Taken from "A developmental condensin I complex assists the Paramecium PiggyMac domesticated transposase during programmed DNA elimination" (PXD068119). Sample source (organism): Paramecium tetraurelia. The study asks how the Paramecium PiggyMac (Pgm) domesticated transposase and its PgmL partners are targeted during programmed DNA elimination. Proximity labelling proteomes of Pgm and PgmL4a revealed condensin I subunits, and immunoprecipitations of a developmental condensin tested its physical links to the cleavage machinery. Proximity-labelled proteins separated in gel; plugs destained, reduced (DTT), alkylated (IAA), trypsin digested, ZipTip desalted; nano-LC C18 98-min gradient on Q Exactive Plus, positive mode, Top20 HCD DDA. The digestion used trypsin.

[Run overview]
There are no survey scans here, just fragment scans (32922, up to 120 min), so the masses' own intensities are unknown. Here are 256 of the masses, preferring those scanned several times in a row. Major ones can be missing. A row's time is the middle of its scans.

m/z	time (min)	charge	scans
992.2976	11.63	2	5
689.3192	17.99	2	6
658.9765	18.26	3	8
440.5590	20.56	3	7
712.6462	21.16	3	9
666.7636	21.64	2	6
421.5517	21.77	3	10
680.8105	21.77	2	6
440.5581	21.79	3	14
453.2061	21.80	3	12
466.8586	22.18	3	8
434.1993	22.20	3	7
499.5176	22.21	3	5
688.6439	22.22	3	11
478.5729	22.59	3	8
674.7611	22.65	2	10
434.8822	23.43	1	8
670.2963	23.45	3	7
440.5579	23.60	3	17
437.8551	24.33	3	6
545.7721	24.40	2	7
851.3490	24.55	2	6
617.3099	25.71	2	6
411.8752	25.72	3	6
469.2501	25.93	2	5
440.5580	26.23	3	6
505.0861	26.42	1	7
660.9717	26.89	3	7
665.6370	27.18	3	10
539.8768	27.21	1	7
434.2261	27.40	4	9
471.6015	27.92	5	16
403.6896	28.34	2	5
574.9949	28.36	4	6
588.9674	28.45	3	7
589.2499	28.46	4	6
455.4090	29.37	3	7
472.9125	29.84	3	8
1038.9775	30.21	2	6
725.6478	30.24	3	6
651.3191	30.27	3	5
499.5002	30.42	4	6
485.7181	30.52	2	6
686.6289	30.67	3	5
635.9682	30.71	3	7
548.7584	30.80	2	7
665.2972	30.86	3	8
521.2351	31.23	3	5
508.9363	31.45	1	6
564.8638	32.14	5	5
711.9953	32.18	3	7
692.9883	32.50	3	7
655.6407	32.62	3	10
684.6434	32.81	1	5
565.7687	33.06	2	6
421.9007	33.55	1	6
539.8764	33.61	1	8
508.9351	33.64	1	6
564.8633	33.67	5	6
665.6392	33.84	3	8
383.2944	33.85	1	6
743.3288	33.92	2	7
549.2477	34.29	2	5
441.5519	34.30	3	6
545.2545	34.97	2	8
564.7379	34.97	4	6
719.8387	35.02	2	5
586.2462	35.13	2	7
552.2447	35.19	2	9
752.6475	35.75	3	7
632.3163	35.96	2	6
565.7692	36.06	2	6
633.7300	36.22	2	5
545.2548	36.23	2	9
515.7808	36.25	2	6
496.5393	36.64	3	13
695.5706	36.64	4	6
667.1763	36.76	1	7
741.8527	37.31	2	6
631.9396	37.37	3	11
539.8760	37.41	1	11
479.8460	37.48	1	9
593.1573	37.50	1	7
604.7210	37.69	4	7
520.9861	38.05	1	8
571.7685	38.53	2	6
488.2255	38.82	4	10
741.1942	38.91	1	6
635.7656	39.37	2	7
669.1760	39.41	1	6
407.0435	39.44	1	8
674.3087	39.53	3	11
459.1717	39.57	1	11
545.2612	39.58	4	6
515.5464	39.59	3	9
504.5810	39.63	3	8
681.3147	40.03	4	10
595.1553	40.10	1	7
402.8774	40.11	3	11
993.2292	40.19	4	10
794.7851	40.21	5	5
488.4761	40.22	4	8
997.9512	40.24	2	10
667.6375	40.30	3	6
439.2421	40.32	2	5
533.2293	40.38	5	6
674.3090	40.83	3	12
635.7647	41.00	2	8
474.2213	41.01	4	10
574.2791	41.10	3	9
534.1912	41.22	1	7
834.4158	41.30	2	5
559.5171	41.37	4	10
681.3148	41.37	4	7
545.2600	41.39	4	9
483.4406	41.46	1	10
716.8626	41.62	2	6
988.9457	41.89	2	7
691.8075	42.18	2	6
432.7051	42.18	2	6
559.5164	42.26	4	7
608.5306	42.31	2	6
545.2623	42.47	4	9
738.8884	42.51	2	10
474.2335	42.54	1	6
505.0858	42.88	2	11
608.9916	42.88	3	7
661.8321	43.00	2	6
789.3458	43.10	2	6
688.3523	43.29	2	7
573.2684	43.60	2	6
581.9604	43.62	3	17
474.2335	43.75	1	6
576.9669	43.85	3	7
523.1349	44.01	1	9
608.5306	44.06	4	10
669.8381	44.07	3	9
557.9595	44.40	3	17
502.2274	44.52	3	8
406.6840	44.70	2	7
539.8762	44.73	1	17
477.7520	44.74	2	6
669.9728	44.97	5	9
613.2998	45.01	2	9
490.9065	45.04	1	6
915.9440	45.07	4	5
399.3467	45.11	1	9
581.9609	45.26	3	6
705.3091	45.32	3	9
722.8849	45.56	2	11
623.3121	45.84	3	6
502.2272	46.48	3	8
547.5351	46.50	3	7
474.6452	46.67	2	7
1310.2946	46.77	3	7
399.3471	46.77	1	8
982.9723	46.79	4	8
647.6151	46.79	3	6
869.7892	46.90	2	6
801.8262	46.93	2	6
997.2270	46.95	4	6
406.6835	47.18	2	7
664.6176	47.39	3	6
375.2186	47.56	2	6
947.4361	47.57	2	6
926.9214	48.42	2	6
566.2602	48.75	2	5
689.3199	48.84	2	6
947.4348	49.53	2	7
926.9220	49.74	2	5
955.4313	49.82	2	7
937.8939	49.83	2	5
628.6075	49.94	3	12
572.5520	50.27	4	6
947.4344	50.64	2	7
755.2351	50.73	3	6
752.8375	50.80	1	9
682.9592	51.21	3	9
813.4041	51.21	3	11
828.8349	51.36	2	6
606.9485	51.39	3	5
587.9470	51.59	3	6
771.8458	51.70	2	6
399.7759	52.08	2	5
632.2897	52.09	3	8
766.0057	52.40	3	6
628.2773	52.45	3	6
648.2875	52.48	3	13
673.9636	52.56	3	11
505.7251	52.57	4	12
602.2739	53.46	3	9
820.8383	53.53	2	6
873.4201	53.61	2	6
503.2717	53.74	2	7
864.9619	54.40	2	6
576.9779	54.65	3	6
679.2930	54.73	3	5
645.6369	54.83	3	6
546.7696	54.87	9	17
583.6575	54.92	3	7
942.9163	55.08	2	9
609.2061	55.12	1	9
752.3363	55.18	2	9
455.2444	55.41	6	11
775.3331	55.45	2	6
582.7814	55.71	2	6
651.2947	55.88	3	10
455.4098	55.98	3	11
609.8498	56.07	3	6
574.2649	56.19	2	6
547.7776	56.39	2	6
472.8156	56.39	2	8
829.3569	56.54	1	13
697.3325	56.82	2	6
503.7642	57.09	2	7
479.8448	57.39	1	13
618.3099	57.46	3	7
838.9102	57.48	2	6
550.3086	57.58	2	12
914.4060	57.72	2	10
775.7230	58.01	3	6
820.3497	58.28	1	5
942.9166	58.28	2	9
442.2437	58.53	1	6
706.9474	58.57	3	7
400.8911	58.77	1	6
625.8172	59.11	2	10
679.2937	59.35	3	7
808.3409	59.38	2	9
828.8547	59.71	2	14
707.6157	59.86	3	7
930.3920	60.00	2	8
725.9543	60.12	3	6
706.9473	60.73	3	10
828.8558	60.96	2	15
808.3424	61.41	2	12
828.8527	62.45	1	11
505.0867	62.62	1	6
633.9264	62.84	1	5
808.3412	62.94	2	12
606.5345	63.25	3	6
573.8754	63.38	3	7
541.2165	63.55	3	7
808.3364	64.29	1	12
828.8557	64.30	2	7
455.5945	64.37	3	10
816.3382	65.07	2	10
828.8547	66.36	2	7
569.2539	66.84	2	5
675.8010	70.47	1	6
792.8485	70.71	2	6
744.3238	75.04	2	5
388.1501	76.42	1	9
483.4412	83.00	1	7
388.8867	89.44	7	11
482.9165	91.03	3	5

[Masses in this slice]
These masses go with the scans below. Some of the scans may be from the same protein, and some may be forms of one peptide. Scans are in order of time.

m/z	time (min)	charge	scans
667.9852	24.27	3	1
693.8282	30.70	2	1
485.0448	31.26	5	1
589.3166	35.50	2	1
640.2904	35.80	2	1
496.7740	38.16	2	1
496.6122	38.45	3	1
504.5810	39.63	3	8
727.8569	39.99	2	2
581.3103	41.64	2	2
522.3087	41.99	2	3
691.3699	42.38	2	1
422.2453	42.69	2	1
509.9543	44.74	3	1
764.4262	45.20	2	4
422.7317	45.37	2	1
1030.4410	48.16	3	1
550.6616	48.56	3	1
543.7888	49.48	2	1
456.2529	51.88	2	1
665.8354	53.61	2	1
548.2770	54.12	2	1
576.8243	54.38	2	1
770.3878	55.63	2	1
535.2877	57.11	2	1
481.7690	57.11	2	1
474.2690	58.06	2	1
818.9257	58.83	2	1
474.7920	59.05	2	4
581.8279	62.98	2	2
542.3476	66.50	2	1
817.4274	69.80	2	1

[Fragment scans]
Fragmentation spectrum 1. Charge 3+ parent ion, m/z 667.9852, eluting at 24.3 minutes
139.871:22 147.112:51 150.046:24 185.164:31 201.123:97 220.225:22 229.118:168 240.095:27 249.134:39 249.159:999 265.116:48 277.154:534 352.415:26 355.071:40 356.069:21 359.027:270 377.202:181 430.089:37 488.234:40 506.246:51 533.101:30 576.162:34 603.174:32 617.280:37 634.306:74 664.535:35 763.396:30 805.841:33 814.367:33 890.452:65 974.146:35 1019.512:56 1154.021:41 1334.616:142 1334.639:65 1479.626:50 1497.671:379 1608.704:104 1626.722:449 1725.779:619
Proposed peptide: YLVEYSNNEQKQETEK
P(correct): 99%
Peaks accounted for: 147.112 [y1] | 201.123 [internal-VE-CO] | 229.118 [internal-VE] | 249.159 [a2] | 277.154 [b2] | 377.202 [y3] | 488.234 [y4-H2O] | 506.246 [y4] | 617.280 [y5-NH3] | 634.306 [y5] | 890.452 [y7] | 1019.512 [y8] | 1334.616 [y11] | 1497.671 [y12] | 1608.704 [b13-NH3] | 1626.722 [y13] | 1725.779 [y14]

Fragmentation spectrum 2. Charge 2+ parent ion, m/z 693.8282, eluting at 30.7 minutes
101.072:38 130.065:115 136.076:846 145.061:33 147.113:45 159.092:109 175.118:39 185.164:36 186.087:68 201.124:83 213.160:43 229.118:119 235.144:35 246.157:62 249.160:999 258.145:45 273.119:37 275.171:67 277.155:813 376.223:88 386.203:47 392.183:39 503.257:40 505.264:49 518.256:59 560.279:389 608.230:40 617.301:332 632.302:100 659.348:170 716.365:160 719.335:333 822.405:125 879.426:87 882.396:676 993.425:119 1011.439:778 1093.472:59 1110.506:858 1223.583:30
Against scan 1, the neutral mass is about 615.29 Da lighter. Recurring here: that scan's b2 and y1. Shifted by that mass: scan 1's y11 to 719.335 (y6 here), y12 to 882.396 (y7 here), y13 to 1011.439 (y8 here), y14 to 1110.506 (y9 here).
Proposed peptide: YLVEYSNNEQK
P(correct): 99%
Peaks accounted for: 101.072 [imm(Q)] | 136.076 [imm(Y)] | 147.113 [y1] | 185.164 [internal-LV-CO] | 201.124 [internal-VE-CO] | 213.160 [internal-LV] | 229.118 [internal-VE] | 249.160 [a2] | 258.145 [y2-NH3] | 275.171 [y2] | 277.155 [b2] | 376.223 [b3] | 386.203 [y3-H2O] | 392.183 [internal-VEY] | 505.264 [b4] | 518.256 [y4] | 632.302 [y5] | 719.335 [y6] | 882.396 [y7] | 993.425 [y8-H2O] | 1011.439 [y8] | 1093.472 [y9-NH3] | 1110.506 [y9] | 1223.583 [y10]

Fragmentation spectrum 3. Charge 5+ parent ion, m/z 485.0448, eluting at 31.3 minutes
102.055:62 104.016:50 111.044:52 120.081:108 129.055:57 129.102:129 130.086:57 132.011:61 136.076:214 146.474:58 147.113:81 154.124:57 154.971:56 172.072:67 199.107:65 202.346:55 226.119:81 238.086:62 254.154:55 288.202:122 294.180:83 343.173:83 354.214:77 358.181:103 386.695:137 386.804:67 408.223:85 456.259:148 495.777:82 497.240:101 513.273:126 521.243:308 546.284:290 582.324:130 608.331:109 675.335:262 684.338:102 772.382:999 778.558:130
Proposed peptide: no peptide assigned

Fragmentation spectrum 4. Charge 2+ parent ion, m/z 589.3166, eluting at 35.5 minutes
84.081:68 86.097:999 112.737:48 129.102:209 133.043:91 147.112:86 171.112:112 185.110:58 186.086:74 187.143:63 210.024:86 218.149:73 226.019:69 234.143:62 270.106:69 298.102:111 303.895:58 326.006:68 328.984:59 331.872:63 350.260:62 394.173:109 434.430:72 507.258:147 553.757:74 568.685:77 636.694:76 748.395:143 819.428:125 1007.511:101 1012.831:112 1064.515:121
Proposed peptide: IGSTAQLLC(+57.02)SK
P(correct): 99%
Peaks accounted for: 84.081 [imm(K-NH3)] | 86.097 [imm(L/I)] | 129.102 [y1-H2O] | 133.043 [imm(C(cam))] | 147.112 [y1] | 171.112 [b2] | 234.143 [y2] | 394.173 [y3] | 507.258 [y4] | 748.395 [y6] | 819.428 [y7] | 1007.511 [y9]

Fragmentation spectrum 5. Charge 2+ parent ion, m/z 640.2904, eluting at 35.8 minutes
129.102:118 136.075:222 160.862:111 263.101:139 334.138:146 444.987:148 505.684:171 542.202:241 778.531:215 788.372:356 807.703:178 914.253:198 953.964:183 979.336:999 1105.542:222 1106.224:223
Proposed peptide: FDAASPC(+57.02)ELNR
P(correct): 80%
Peaks accounted for: 263.101 [b2] | 334.138 [b3] | 788.372 [y6]

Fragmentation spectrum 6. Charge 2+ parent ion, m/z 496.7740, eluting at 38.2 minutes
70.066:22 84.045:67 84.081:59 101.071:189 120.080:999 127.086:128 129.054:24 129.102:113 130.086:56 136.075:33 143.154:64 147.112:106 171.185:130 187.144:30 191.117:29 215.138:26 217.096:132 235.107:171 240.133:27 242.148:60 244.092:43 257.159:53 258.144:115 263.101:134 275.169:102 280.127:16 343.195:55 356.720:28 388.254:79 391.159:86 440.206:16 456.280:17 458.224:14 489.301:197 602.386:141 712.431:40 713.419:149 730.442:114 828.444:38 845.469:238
Proposed peptide: FDQLTLQK
P(correct): 99%
Peaks accounted for: 84.045 [imm(Q-NH3)] | 84.081 [imm(K-NH3)] | 101.071 [imm(Q)] | 120.080 [imm(F)] | 129.102 [y1-H2O] | 130.086 [y1-NH3] | 147.112 [y1] | 187.144 [internal-LT-CO] | 215.138 [internal-LT] | 235.107 [a2] | 242.148 [internal-QL] | 244.092 [internal-DQ] | 257.159 [y2-H2O] | 258.144 [y2-NH3] | 263.101 [b2] | 275.169 [y2] | 343.195 [internal-QLT] | 356.720 [y6-H2O²⁺] | 388.254 [y3] | 391.159 [b3] | 456.280 [internal-QLTL] | 458.224 [internal-DQLT] | 489.301 [y4] | 602.386 [y5] | 712.431 [y6-H2O] | 713.419 [y6-NH3] | 730.442 [y6] | 828.444 [y7-NH3] | 845.469 [y7]

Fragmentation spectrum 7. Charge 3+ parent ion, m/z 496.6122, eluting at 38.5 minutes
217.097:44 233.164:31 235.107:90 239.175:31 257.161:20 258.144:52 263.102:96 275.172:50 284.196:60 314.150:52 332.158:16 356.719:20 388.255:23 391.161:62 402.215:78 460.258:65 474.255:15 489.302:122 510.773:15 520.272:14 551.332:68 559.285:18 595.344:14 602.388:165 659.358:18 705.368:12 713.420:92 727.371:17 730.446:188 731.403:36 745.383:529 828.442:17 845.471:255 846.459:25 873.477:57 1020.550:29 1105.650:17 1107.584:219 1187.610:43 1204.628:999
Proposed peptide: GIIPSFKPQGSTQK
P(correct): 99%
Peaks accounted for: 217.097 [internal-SF-H2O] | 235.107 [internal-SF] | 257.161 [y2-H2O] | 258.144 [y2-NH3] | 275.172 [y2] | 284.196 [b3] | 314.150 [internal-PSF-H2O] | 332.158 [internal-PSF] | 402.215 [y11³⁺] | 460.258 [internal-PSFK] | 510.773 [y9²⁺] | 520.272 [y5] | 659.358 [y12²⁺] | 727.371 [y7-H2O] | 745.383 [y7] | 873.477 [y8] | 1020.550 [y9] | 1107.584 [y10] | 1187.610 [y11-NH3] | 1204.628 [y11]
Probably mixed in: FDQLTLQK/2 at m/z 496.77, with 263.102 [b2] | 388.255 [y3] | 391.161 [b3] | 489.302 [y4] | 602.388 [y5] | 730.446 [y6] | 845.471 [y7]

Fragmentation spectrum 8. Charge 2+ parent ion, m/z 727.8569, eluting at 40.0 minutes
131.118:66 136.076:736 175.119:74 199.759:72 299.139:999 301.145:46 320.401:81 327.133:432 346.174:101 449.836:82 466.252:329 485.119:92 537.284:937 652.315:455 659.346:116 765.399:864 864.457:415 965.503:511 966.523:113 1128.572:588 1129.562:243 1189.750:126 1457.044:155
Proposed peptide: YYYTVIDAPGHR
P(correct): 99%
Peaks accounted for: 136.076 [imm(Y)] | 175.119 [y1] | 299.139 [a2] | 327.133 [b2] | 466.252 [y4] | 537.284 [y5] | 652.315 [y6] | 765.399 [y7] | 864.457 [y8] | 965.503 [y9] | 1128.572 [y10]

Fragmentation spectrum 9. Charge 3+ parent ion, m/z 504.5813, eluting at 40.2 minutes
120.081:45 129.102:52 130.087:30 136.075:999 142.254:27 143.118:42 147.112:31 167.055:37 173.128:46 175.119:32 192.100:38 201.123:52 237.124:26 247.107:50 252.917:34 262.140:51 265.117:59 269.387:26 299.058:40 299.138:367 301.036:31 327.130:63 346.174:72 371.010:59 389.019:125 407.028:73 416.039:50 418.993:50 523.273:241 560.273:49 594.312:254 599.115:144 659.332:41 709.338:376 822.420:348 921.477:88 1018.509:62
Compared with scan 8, the neutral mass is about 57.02 Da heavier. The peaks in common include scan 8's b2 and y1. Moved by the same mass: that scan's y4 to 523.273, y5 to 594.312, y6 to 709.338, y7 to 822.420.
Proposed peptide: YYYTVIDAPGH(+57.02)R
P(correct): 70%
Peaks accounted for: 136.075 [imm(Y)] | 173.128 [internal-TV-CO] | 175.119 [y1] | 201.123 [internal-TV] | 237.124 [internal-YT-CO] | 247.107 [internal-YT-H2O] | 262.140 [y4²⁺] | 265.117 [internal-YT] | 299.138 [a2] | 327.130 [b2] | 523.273 [y4] | 594.312 [y5] | 709.338 [y6] | 822.420 [y7]

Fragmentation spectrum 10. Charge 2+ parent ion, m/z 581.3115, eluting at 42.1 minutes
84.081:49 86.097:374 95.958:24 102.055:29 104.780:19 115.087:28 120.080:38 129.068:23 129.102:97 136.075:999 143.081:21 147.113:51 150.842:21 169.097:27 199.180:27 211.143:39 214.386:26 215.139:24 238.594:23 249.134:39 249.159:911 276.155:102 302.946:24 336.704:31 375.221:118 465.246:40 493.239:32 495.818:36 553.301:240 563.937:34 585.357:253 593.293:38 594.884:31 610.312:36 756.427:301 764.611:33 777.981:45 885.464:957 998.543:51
Proposed peptide: YLEGNPLVEK
P(correct): 99%
Peaks accounted for: 84.081 [imm(K-NH3)] | 86.097 [imm(L/I)] | 102.055 [imm(E)] | 129.102 [y1-H2O] | 136.075 [imm(Y)] | 147.113 [y1] | 211.143 [internal-PL] | 249.159 [a2] | 276.155 [y2] | 375.221 [y3] | 585.357 [y5] | 756.427 [y7] | 885.464 [y8] | 998.543 [y9]

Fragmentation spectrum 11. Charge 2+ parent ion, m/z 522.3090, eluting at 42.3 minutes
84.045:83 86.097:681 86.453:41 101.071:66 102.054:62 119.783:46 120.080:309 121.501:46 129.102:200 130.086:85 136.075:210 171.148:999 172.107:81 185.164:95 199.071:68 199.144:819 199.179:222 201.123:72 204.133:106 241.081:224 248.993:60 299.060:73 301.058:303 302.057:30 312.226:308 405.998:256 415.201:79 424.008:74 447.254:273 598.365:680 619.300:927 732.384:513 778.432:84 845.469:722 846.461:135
Proposed peptide: VVLLGDSGVGK
P(correct): 95%
Peaks accounted for: 86.097 [imm(L/I)] | 129.102 [y1-H2O] | 130.086 [y1-NH3] | 171.148 [a2] | 199.144 [b2] | 204.133 [y2] | 312.226 [b3] | 447.254 [y5] | 619.300 [y7] | 732.384 [y8] | 845.469 [y9]

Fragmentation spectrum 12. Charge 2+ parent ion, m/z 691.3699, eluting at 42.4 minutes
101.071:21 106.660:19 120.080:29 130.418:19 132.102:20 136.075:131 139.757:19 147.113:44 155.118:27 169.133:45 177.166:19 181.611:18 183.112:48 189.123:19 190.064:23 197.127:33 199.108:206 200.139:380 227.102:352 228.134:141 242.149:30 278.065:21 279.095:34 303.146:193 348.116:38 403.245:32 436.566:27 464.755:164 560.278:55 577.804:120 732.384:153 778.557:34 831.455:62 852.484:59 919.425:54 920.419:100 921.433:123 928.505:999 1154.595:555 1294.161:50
Proposed peptide: NLPEPVNTEQLK
P(correct): 90%
Peaks accounted for: 101.071 [imm(Q)] | 147.113 [y1] | 169.133 [internal-PV-CO] | 197.127 [internal-PV] | 199.108 [internal-PE-CO] | 200.139 [a2] | 227.102 [internal-PE] | 228.134 [b2] | 242.149 [internal-QL] | 464.755 [y8²⁺] | 577.804 [y10²⁺] | 732.384 [y6] | 831.455 [y7] | 928.505 [y8] | 1154.595 [y10]

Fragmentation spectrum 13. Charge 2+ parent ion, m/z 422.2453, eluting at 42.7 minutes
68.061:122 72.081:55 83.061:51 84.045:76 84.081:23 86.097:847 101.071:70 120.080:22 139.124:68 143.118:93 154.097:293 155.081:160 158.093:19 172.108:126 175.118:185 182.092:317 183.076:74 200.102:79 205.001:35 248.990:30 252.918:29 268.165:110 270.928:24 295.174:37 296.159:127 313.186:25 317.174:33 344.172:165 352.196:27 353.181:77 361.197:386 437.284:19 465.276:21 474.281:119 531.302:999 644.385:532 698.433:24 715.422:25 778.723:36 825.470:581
Proposed peptide: QAIGIWR
P(correct): 99%
Peaks accounted for: 84.045 [imm(Q-NH3)] | 86.097 [imm(L/I)] | 101.071 [a1] | 158.093 [y1-NH3] | 172.108 [a2] | 175.118 [y1] | 182.092 [b2-H2O] | 183.076 [b2-NH3] | 200.102 [b2] | 295.174 [b3-H2O] | 296.159 [b3-NH3] | 313.186 [b3] | 344.172 [y2-NH3] | 352.196 [b4-H2O] | 353.181 [b4-NH3] | 361.197 [y2] | 465.276 [b5-H2O] | 474.281 [y3] | 531.302 [y4] | 644.385 [y5] | 715.422 [y6]

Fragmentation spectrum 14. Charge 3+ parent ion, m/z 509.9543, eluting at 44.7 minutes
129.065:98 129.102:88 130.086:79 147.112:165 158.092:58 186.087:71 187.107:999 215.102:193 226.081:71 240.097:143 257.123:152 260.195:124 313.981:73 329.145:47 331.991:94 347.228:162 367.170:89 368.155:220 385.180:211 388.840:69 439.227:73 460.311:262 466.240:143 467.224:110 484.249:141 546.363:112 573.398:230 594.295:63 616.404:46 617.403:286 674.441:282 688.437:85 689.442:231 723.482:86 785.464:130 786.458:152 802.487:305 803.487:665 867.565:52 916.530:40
Proposed peptide: QQQVQNQTLLSLK
P(correct): 99%
Peaks accounted for: 129.102 [y1-H2O] | 130.086 [y1-NH3] | 147.112 [y1] | 240.097 [b2-NH3] | 257.123 [b2] | 260.195 [y2] | 347.228 [y3] | 367.170 [b3-H2O] | 368.155 [b3-NH3] | 385.180 [b3] | 460.311 [y4] | 466.240 [b4-H2O] | 467.224 [b4-NH3] | 484.249 [b4] | 573.398 [y5] | 594.295 [b5-H2O] | 674.441 [y6] | 785.464 [y7-NH3]

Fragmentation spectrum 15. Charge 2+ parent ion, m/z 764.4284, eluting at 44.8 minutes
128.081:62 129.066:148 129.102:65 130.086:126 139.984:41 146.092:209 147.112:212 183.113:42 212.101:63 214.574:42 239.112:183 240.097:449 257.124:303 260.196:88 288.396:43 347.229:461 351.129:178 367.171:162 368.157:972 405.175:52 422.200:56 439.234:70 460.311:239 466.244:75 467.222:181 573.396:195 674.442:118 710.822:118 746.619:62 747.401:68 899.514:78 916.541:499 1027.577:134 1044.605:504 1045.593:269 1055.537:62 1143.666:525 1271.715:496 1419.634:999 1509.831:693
Same neutral mass as scan 14, in a different charge state and at about the same time. The peaks in common include scan 14's b2, y1, y2, y3, y4, y5 and y6.
Proposed peptide: QQQVQNQTLLSLK
P(correct): 99%
Peaks accounted for: 129.102 [y1-H2O] | 130.086 [y1-NH3] | 147.112 [y1] | 239.112 [b2-H2O] | 240.097 [b2-NH3] | 257.124 [b2] | 260.196 [y2] | 347.229 [y3] | 367.171 [b3-H2O] | 368.157 [b3-NH3] | 460.311 [y4] | 466.244 [b4-H2O] | 467.222 [b4-NH3] | 573.396 [y5] | 674.442 [y6] | 899.514 [y8-NH3] | 916.541 [y8] | 1027.577 [y9-NH3] | 1044.605 [y9] | 1143.666 [y10] | 1271.715 [y11]

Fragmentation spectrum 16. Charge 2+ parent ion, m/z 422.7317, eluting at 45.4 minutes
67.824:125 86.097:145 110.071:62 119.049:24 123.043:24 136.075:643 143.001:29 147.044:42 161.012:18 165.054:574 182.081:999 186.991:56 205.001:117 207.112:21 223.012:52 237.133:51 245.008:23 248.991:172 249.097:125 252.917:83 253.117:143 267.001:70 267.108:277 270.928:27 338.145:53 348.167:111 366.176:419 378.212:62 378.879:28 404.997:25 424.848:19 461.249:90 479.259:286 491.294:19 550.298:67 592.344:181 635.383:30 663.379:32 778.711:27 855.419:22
Proposed peptide: EHVLLAY
P(correct): 98%
Peaks accounted for: 86.097 [imm(L/I)] | 110.071 [imm(H)] | 136.075 [imm(Y)] | 182.081 [y1] | 237.133 [internal-HV] | 249.097 [b2-H2O] | 253.117 [y2] | 267.108 [b2] | 348.167 [b3-H2O] | 366.176 [b3] | 461.249 [b4-H2O] | 479.259 [b4] | 592.344 [b5] | 635.383 [a6] | 663.379 [b6]

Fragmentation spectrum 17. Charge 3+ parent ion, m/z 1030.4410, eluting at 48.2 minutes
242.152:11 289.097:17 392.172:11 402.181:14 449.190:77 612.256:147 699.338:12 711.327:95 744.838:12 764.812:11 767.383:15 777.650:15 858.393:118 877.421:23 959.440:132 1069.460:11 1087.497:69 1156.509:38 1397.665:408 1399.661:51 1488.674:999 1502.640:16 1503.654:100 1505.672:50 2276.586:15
Proposed peptide: no confident match

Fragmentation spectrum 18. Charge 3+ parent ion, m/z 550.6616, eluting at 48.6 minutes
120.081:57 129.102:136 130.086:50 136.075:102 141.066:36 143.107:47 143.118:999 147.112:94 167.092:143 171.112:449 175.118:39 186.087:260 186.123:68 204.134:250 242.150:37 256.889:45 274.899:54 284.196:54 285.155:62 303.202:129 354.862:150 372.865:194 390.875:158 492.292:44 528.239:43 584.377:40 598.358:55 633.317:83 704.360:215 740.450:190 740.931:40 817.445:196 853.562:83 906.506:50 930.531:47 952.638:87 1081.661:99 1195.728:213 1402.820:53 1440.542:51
Proposed peptide: AVANVNEVIRPALVGK
P(correct): 99%
Peaks accounted for: 129.102 [y1-H2O] | 130.086 [y1-NH3] | 143.118 [a2] | 147.112 [y1] | 171.112 [b2] | 186.087 [internal-AN] | 186.123 [y2-H2O] | 204.134 [y2] | 242.150 [b3] | 284.196 [internal-ALV] | 285.155 [internal-VAN] | 303.202 [y3] | 584.377 [y6] | 598.358 [y11²⁺] | 740.450 [y14²⁺] | 853.562 [y8] | 952.638 [y9] | 1081.661 [y10] | 1195.728 [y11]

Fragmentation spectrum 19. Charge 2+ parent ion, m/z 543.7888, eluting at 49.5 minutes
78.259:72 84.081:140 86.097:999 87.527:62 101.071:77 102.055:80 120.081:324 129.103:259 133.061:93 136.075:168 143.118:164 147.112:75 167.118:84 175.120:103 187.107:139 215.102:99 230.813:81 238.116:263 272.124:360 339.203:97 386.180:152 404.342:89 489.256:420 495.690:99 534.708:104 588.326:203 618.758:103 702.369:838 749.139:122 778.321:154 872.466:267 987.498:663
Proposed peptide: VDGLNVWQR
P(correct): 99%
Peaks accounted for: 86.097 [imm(L/I)] | 101.071 [imm(Q)] | 175.120 [y1] | 187.107 [a2] | 215.102 [b2] | 272.124 [b3] | 489.256 [y3] | 588.326 [y4] | 702.369 [y5] | 872.466 [y7] | 987.498 [y8]

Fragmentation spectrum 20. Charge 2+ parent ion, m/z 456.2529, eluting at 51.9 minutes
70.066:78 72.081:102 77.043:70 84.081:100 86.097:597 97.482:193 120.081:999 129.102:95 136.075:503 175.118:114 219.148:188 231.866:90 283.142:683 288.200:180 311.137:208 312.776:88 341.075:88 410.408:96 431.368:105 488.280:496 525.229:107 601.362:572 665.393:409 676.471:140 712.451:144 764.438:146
Proposed peptide: FYIAELR
P(correct): 85%
Peaks accounted for: 86.097 [imm(L/I)] | 120.081 [imm(F)] | 136.075 [imm(Y)] | 175.118 [y1] | 283.142 [a2] | 288.200 [y2] | 311.137 [b2] | 488.280 [y4] | 601.362 [y5]

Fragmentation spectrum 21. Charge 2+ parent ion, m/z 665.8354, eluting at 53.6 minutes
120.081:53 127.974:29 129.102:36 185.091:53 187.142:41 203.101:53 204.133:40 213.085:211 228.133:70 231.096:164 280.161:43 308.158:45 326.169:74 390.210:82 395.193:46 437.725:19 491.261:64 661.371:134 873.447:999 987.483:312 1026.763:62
Proposed peptide: ETINPDGLTWGK
P(correct): 99%
Peaks accounted for: 129.102 [y1-H2O] | 203.101 [a2] | 204.133 [y2] | 213.085 [b2-H2O] | 228.133 [internal-IN] | 231.096 [b2] | 326.169 [b3-H2O] | 390.210 [y3] | 491.261 [y4] | 661.371 [y6] | 873.447 [y8] | 987.483 [y9]

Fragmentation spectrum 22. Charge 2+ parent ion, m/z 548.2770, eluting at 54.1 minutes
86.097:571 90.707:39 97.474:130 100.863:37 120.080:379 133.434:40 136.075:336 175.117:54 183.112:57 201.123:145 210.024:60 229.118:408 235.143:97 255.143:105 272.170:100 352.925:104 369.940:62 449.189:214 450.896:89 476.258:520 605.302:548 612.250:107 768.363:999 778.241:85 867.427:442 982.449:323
Proposed peptide: LDVYEGFPR
P(correct): 99%
Peaks accounted for: 86.097 [imm(L/I)] | 120.080 [imm(F)] | 136.075 [imm(Y)] | 175.117 [y1] | 201.123 [a2] | 229.118 [b2] | 255.143 [y2-NH3] | 272.170 [y2] | 476.258 [y4] | 605.302 [y5] | 768.363 [y6] | 867.427 [y7] | 982.449 [y8]

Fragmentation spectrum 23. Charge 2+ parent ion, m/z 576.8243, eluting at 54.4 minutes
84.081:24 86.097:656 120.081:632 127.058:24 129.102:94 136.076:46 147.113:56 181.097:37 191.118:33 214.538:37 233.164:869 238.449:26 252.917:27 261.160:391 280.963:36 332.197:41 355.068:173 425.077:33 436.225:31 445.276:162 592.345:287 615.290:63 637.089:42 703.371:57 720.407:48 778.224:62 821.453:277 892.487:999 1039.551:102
Proposed peptide: LFATQFGGAIK
P(correct): 99%
Peaks accounted for: 84.081 [imm(K-NH3)] | 86.097 [imm(L/I)] | 120.081 [imm(F)] | 129.102 [y1-H2O] | 147.113 [y1] | 233.164 [a2] | 261.160 [b2] | 332.197 [b3] | 445.276 [y5] | 592.345 [y6] | 703.371 [y7-NH3] | 720.407 [y7] | 821.453 [y8] | 892.487 [y9] | 1039.551 [y10]

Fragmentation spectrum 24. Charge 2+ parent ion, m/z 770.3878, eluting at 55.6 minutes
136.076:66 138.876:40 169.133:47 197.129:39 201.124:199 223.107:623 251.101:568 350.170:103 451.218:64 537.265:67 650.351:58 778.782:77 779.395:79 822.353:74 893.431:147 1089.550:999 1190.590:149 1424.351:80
Proposed peptide: SYVTPVNEINFEK
P(correct): 99%
Peaks accounted for: 136.076 [imm(Y)] | 169.133 [internal-PV-CO] | 197.129 [internal-PV] | 201.124 [internal-VT] | 223.107 [a2] | 251.101 [b2] | 350.170 [b3] | 451.218 [b4] | 537.265 [y4] | 650.351 [y5] | 779.395 [y6] | 893.431 [y7] | 1089.550 [y9] | 1190.590 [y10]

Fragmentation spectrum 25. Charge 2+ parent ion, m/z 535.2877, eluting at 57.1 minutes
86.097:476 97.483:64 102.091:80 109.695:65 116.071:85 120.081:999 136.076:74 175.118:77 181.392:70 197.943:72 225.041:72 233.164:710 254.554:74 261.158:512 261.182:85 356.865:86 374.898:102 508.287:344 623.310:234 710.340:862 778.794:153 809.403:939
Proposed peptide: FLVSN(+0.98)GYLR
P(correct): 99%
Peaks accounted for: 86.097 [imm(L/I)] | 120.081 [imm(F)] | 136.076 [imm(Y)] | 175.118 [y1] | 233.164 [a2] | 261.158 [b2] | 508.287 [y4] | 623.310 [y5] | 710.340 [y6] | 809.403 [y7]

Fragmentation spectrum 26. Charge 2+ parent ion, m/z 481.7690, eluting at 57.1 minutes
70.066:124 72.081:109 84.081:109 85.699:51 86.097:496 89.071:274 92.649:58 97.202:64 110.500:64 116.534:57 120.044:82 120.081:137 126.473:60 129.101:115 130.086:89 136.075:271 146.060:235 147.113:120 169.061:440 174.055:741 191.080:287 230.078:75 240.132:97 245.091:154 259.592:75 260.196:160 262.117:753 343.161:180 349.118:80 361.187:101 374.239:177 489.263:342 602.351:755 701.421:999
Proposed peptide: NFVIDNIK
P(correct): 99%
Peaks accounted for: 72.081 [imm(V)] | 84.081 [imm(K-NH3)] | 86.097 [imm(L/I)] | 120.081 [imm(F)] | 129.101 [y1-H2O] | 130.086 [y1-NH3] | 147.113 [y1] | 230.078 [internal-DN] | 245.091 [b2-NH3] | 260.196 [y2] | 262.117 [b2] | 343.161 [internal-IDN] | 361.187 [b3] | 374.239 [y3] | 489.263 [y4] | 602.351 [y5] | 701.421 [y6]

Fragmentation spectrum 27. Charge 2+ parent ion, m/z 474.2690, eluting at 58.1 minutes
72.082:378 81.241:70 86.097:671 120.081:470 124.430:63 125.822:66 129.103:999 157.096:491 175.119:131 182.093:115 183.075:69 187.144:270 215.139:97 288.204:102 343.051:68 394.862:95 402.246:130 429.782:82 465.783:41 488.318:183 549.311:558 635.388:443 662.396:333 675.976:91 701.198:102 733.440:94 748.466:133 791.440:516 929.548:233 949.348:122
Proposed peptide: GVELFNLR
P(correct): 99%
Peaks accounted for: 72.082 [imm(V)] | 86.097 [imm(L/I)] | 120.081 [imm(F)] | 129.103 [a2] | 157.096 [b2] | 175.119 [y1] | 288.204 [y2] | 402.246 [y3] | 549.311 [y4] | 662.396 [y5] | 791.440 [y6]

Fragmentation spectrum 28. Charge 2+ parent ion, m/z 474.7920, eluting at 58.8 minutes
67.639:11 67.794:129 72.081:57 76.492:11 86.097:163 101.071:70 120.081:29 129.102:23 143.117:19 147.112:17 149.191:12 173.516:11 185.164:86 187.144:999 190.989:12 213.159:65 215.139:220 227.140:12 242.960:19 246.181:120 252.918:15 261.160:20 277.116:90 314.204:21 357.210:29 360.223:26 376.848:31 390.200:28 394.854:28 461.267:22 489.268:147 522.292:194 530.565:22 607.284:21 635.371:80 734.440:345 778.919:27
Proposed peptide: TIVIFEVK
P(correct): 98%
Peaks accounted for: 72.081 [imm(V)] | 86.097 [imm(L/I)] | 120.081 [imm(F)] | 129.102 [y1-H2O] | 147.112 [y1] | 185.164 [internal-IV-CO] | 187.144 [a2] | 213.159 [internal-IV] | 215.139 [b2] | 246.181 [y2] | 261.160 [internal-IF] | 277.116 [internal-FE] | 314.204 [b3] | 357.210 [y3-H2O] | 390.200 [internal-IFE] | 489.268 [internal-VIFE] | 522.292 [y4] | 635.371 [y5] | 734.440 [y6]

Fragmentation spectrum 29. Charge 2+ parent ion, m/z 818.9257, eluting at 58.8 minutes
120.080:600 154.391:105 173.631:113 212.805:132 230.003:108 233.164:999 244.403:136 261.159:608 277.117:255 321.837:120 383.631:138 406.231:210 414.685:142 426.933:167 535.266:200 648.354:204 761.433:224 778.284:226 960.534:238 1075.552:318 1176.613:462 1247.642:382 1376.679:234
Proposed peptide: IFEATDQALLESTAK
P(correct): 99%
Peaks accounted for: 120.080 [imm(F)] | 233.164 [a2] | 261.159 [b2] | 277.117 [internal-FE] | 406.231 [y4] | 535.266 [y5] | 648.354 [y6] | 761.433 [y7] | 960.534 [y9] | 1075.552 [y10] | 1176.613 [y11] | 1247.642 [y12] | 1376.679 [y13]

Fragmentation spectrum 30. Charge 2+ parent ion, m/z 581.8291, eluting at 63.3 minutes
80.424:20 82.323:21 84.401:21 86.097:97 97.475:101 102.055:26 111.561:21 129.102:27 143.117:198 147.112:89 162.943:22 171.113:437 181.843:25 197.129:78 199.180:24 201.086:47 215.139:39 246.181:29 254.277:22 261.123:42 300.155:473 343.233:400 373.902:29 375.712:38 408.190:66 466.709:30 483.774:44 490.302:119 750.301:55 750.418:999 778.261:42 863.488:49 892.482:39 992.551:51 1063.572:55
Proposed peptide: VAEIPYFPVK
P(correct): 99%
Peaks accounted for: 86.097 [imm(L/I)] | 102.055 [imm(E)] | 129.102 [y1-H2O] | 143.117 [a2] | 147.112 [y1] | 171.113 [b2] | 197.129 [internal-PV] | 201.086 [internal-AE] | 246.181 [y2] | 261.123 [internal-PY] | 300.155 [b3] | 343.233 [y3] | 375.712 [y6²⁺] | 408.190 [internal-PYF] | 490.302 [y4] | 750.418 [y6] | 992.551 [y8] | 1063.572 [y9]

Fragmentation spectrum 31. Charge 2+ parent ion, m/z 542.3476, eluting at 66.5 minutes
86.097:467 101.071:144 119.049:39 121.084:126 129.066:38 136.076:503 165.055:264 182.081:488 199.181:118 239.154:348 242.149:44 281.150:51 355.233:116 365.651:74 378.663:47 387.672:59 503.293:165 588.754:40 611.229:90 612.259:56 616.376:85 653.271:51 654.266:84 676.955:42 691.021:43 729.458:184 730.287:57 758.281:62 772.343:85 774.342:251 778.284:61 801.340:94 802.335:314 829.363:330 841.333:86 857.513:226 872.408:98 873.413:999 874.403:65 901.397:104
Proposed peptide: ILQLLSQLR
P(correct): 80%
Peaks accounted for: 86.097 [imm(L/I)] | 101.071 [imm(Q)] | 199.181 [a2] | 355.233 [b3] | 503.293 [y4] | 616.376 [y5] | 729.458 [y6] | 857.513 [y7]

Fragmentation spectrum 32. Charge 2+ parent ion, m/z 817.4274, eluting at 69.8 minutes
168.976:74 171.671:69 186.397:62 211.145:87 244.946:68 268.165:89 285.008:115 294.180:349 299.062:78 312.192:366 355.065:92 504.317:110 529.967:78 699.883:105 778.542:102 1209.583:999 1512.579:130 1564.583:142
Proposed peptide: LPTIPSDENYPIFK
P(correct): 90%
Peaks accounted for: 211.145 [b2] | 294.180 [y2] | 312.192 [b3] | 504.317 [y4] | 1209.583 [y10]

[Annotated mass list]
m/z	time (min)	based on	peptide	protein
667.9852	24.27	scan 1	YLVEYSNNEQKQETEK	SH2 domain-containing protein (A0DHH5)
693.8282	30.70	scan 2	YLVEYSNNEQK	SH2 domain-containing protein (A0DHH5)
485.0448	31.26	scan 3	unassigned	-
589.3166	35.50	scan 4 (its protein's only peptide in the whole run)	IGSTAQLLC(+57.02)SK	Uncharacterized protein (A0BWS8) (rests on one peptide)
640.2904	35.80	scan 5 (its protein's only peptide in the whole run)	FDAASPC(+57.02)ELNR (uncertain)	TOG domain-containing protein (A0DI43), if the peptide is right (rests on one peptide)
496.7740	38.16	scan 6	FDQLTLQK	SH2 domain-containing protein (A0DHH5)
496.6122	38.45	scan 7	GIIPSFKPQGSTQK	SH2 domain-containing protein (A0DHH5)
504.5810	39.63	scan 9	YYYTVIDAPGH(+57.02)R (uncertain)	EF-1a, if the peptide is right
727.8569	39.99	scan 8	YYYTVIDAPGHR	EF-1a
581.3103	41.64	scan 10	YLEGNPLVEK	cystathionine gamma-lyase (A0BJI2)
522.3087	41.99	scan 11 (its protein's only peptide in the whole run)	VVLLGDSGVGK	Rab_B23 protein (Q3SD27) (rests on one peptide)
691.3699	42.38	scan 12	NLPEPVNTEQLK	PtCenBP1
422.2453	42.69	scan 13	QAIGIWR	60S ribosomal protein L37a (A0E0Z9)
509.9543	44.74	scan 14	QQQVQNQTLLSLK	SH2 domain-containing protein (A0DHH5)
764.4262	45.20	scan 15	QQQVQNQTLLSLK	SH2 domain-containing protein (A0DHH5)
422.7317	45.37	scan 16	EHVLLAY	EF-1a
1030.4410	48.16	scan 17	unassigned	-
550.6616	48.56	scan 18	AVANVNEVIRPALVGK	phosphopyruvate hydratase (Q3SEB6)
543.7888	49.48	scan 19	VDGLNVWQR	PTMB.343
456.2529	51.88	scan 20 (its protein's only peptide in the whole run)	FYIAELR	Uncharacterized protein (A0DZC7) (rests on one peptide)
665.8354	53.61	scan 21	ETINPDGLTWGK	Translation elongation factor EF1B beta/delta subunit guanine nucleotide exchange domain-containing protein (A0BNC9)
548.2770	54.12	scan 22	LDVYEGFPR	Glutathione S-transferase (A0BKY9)
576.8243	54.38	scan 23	LFATQFGGAIK	PtCenBP1
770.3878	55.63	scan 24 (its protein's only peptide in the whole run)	SYVTPVNEINFEK	Uncharacterized protein (A0BJN0) (rests on one peptide)
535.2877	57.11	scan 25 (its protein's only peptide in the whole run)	FLVSN(+0.98)GYLR	Uncharacterized protein (A0EB63) (rests on one peptide)
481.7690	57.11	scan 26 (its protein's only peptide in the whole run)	NFVIDNIK	Calponin-homology (CH) domain-containing protein (A0BWL8) (rests on one peptide)
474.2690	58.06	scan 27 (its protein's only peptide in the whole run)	GVELFNLR	PTMB.400c (rests on one peptide)
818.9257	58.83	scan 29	IFEATDQALLESTAK	Translation elongation factor EF1B beta/delta subunit guanine nucleotide exchange domain-containing protein (A0BNC9)
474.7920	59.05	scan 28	TIVIFEVK	Translation elongation factor EF1B beta/delta subunit guanine nucleotide exchange domain-containing protein (A0BNC9)
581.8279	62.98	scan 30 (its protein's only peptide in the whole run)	VAEIPYFPVK	Uncharacterized protein (A0D6R3) (rests on one peptide)
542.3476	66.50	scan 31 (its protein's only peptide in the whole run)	ILQLLSQLR (uncertain)	Trichocyst matrix protein (A0D0G4), if the peptide is right (rests on one peptide)
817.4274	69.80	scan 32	LPTIPSDENYPIFK	SH2 domain-containing protein (A0DHH5)

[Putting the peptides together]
- Scans 1, 2, 6, 7, 14, 15 and 32: 6 peptides of SH2 domain-containing protein (GSPATT00016879001, A0DHH5). These scans cover residues 39-54, 77-84, 101-114, 173-185 and 351-364 of its 467 residues.
- Scans 8 and 16: 2 peptides of Elongation factor 1-alpha (EF-1a, Q9U9C6). These scans cover residues 85-96 and 135-141 of its 437 residues. Scan 9 may belong here too.
- Scans 12 and 23: 2 peptides of Centrin-binding protein, putative (PtCenBP1, Q3SE25). These scans cover residues 1061-1071 and 1078-1089 of its 3894 residues.
- Scans 21, 28 and 29: 3 peptides of Translation elongation factor EF1B beta/delta subunit guanine nucleotide exchange domain-containing protein (GSPATT00030684001, A0BNC9). These scans cover residues 141-163 and 167-178 of its 230 residues.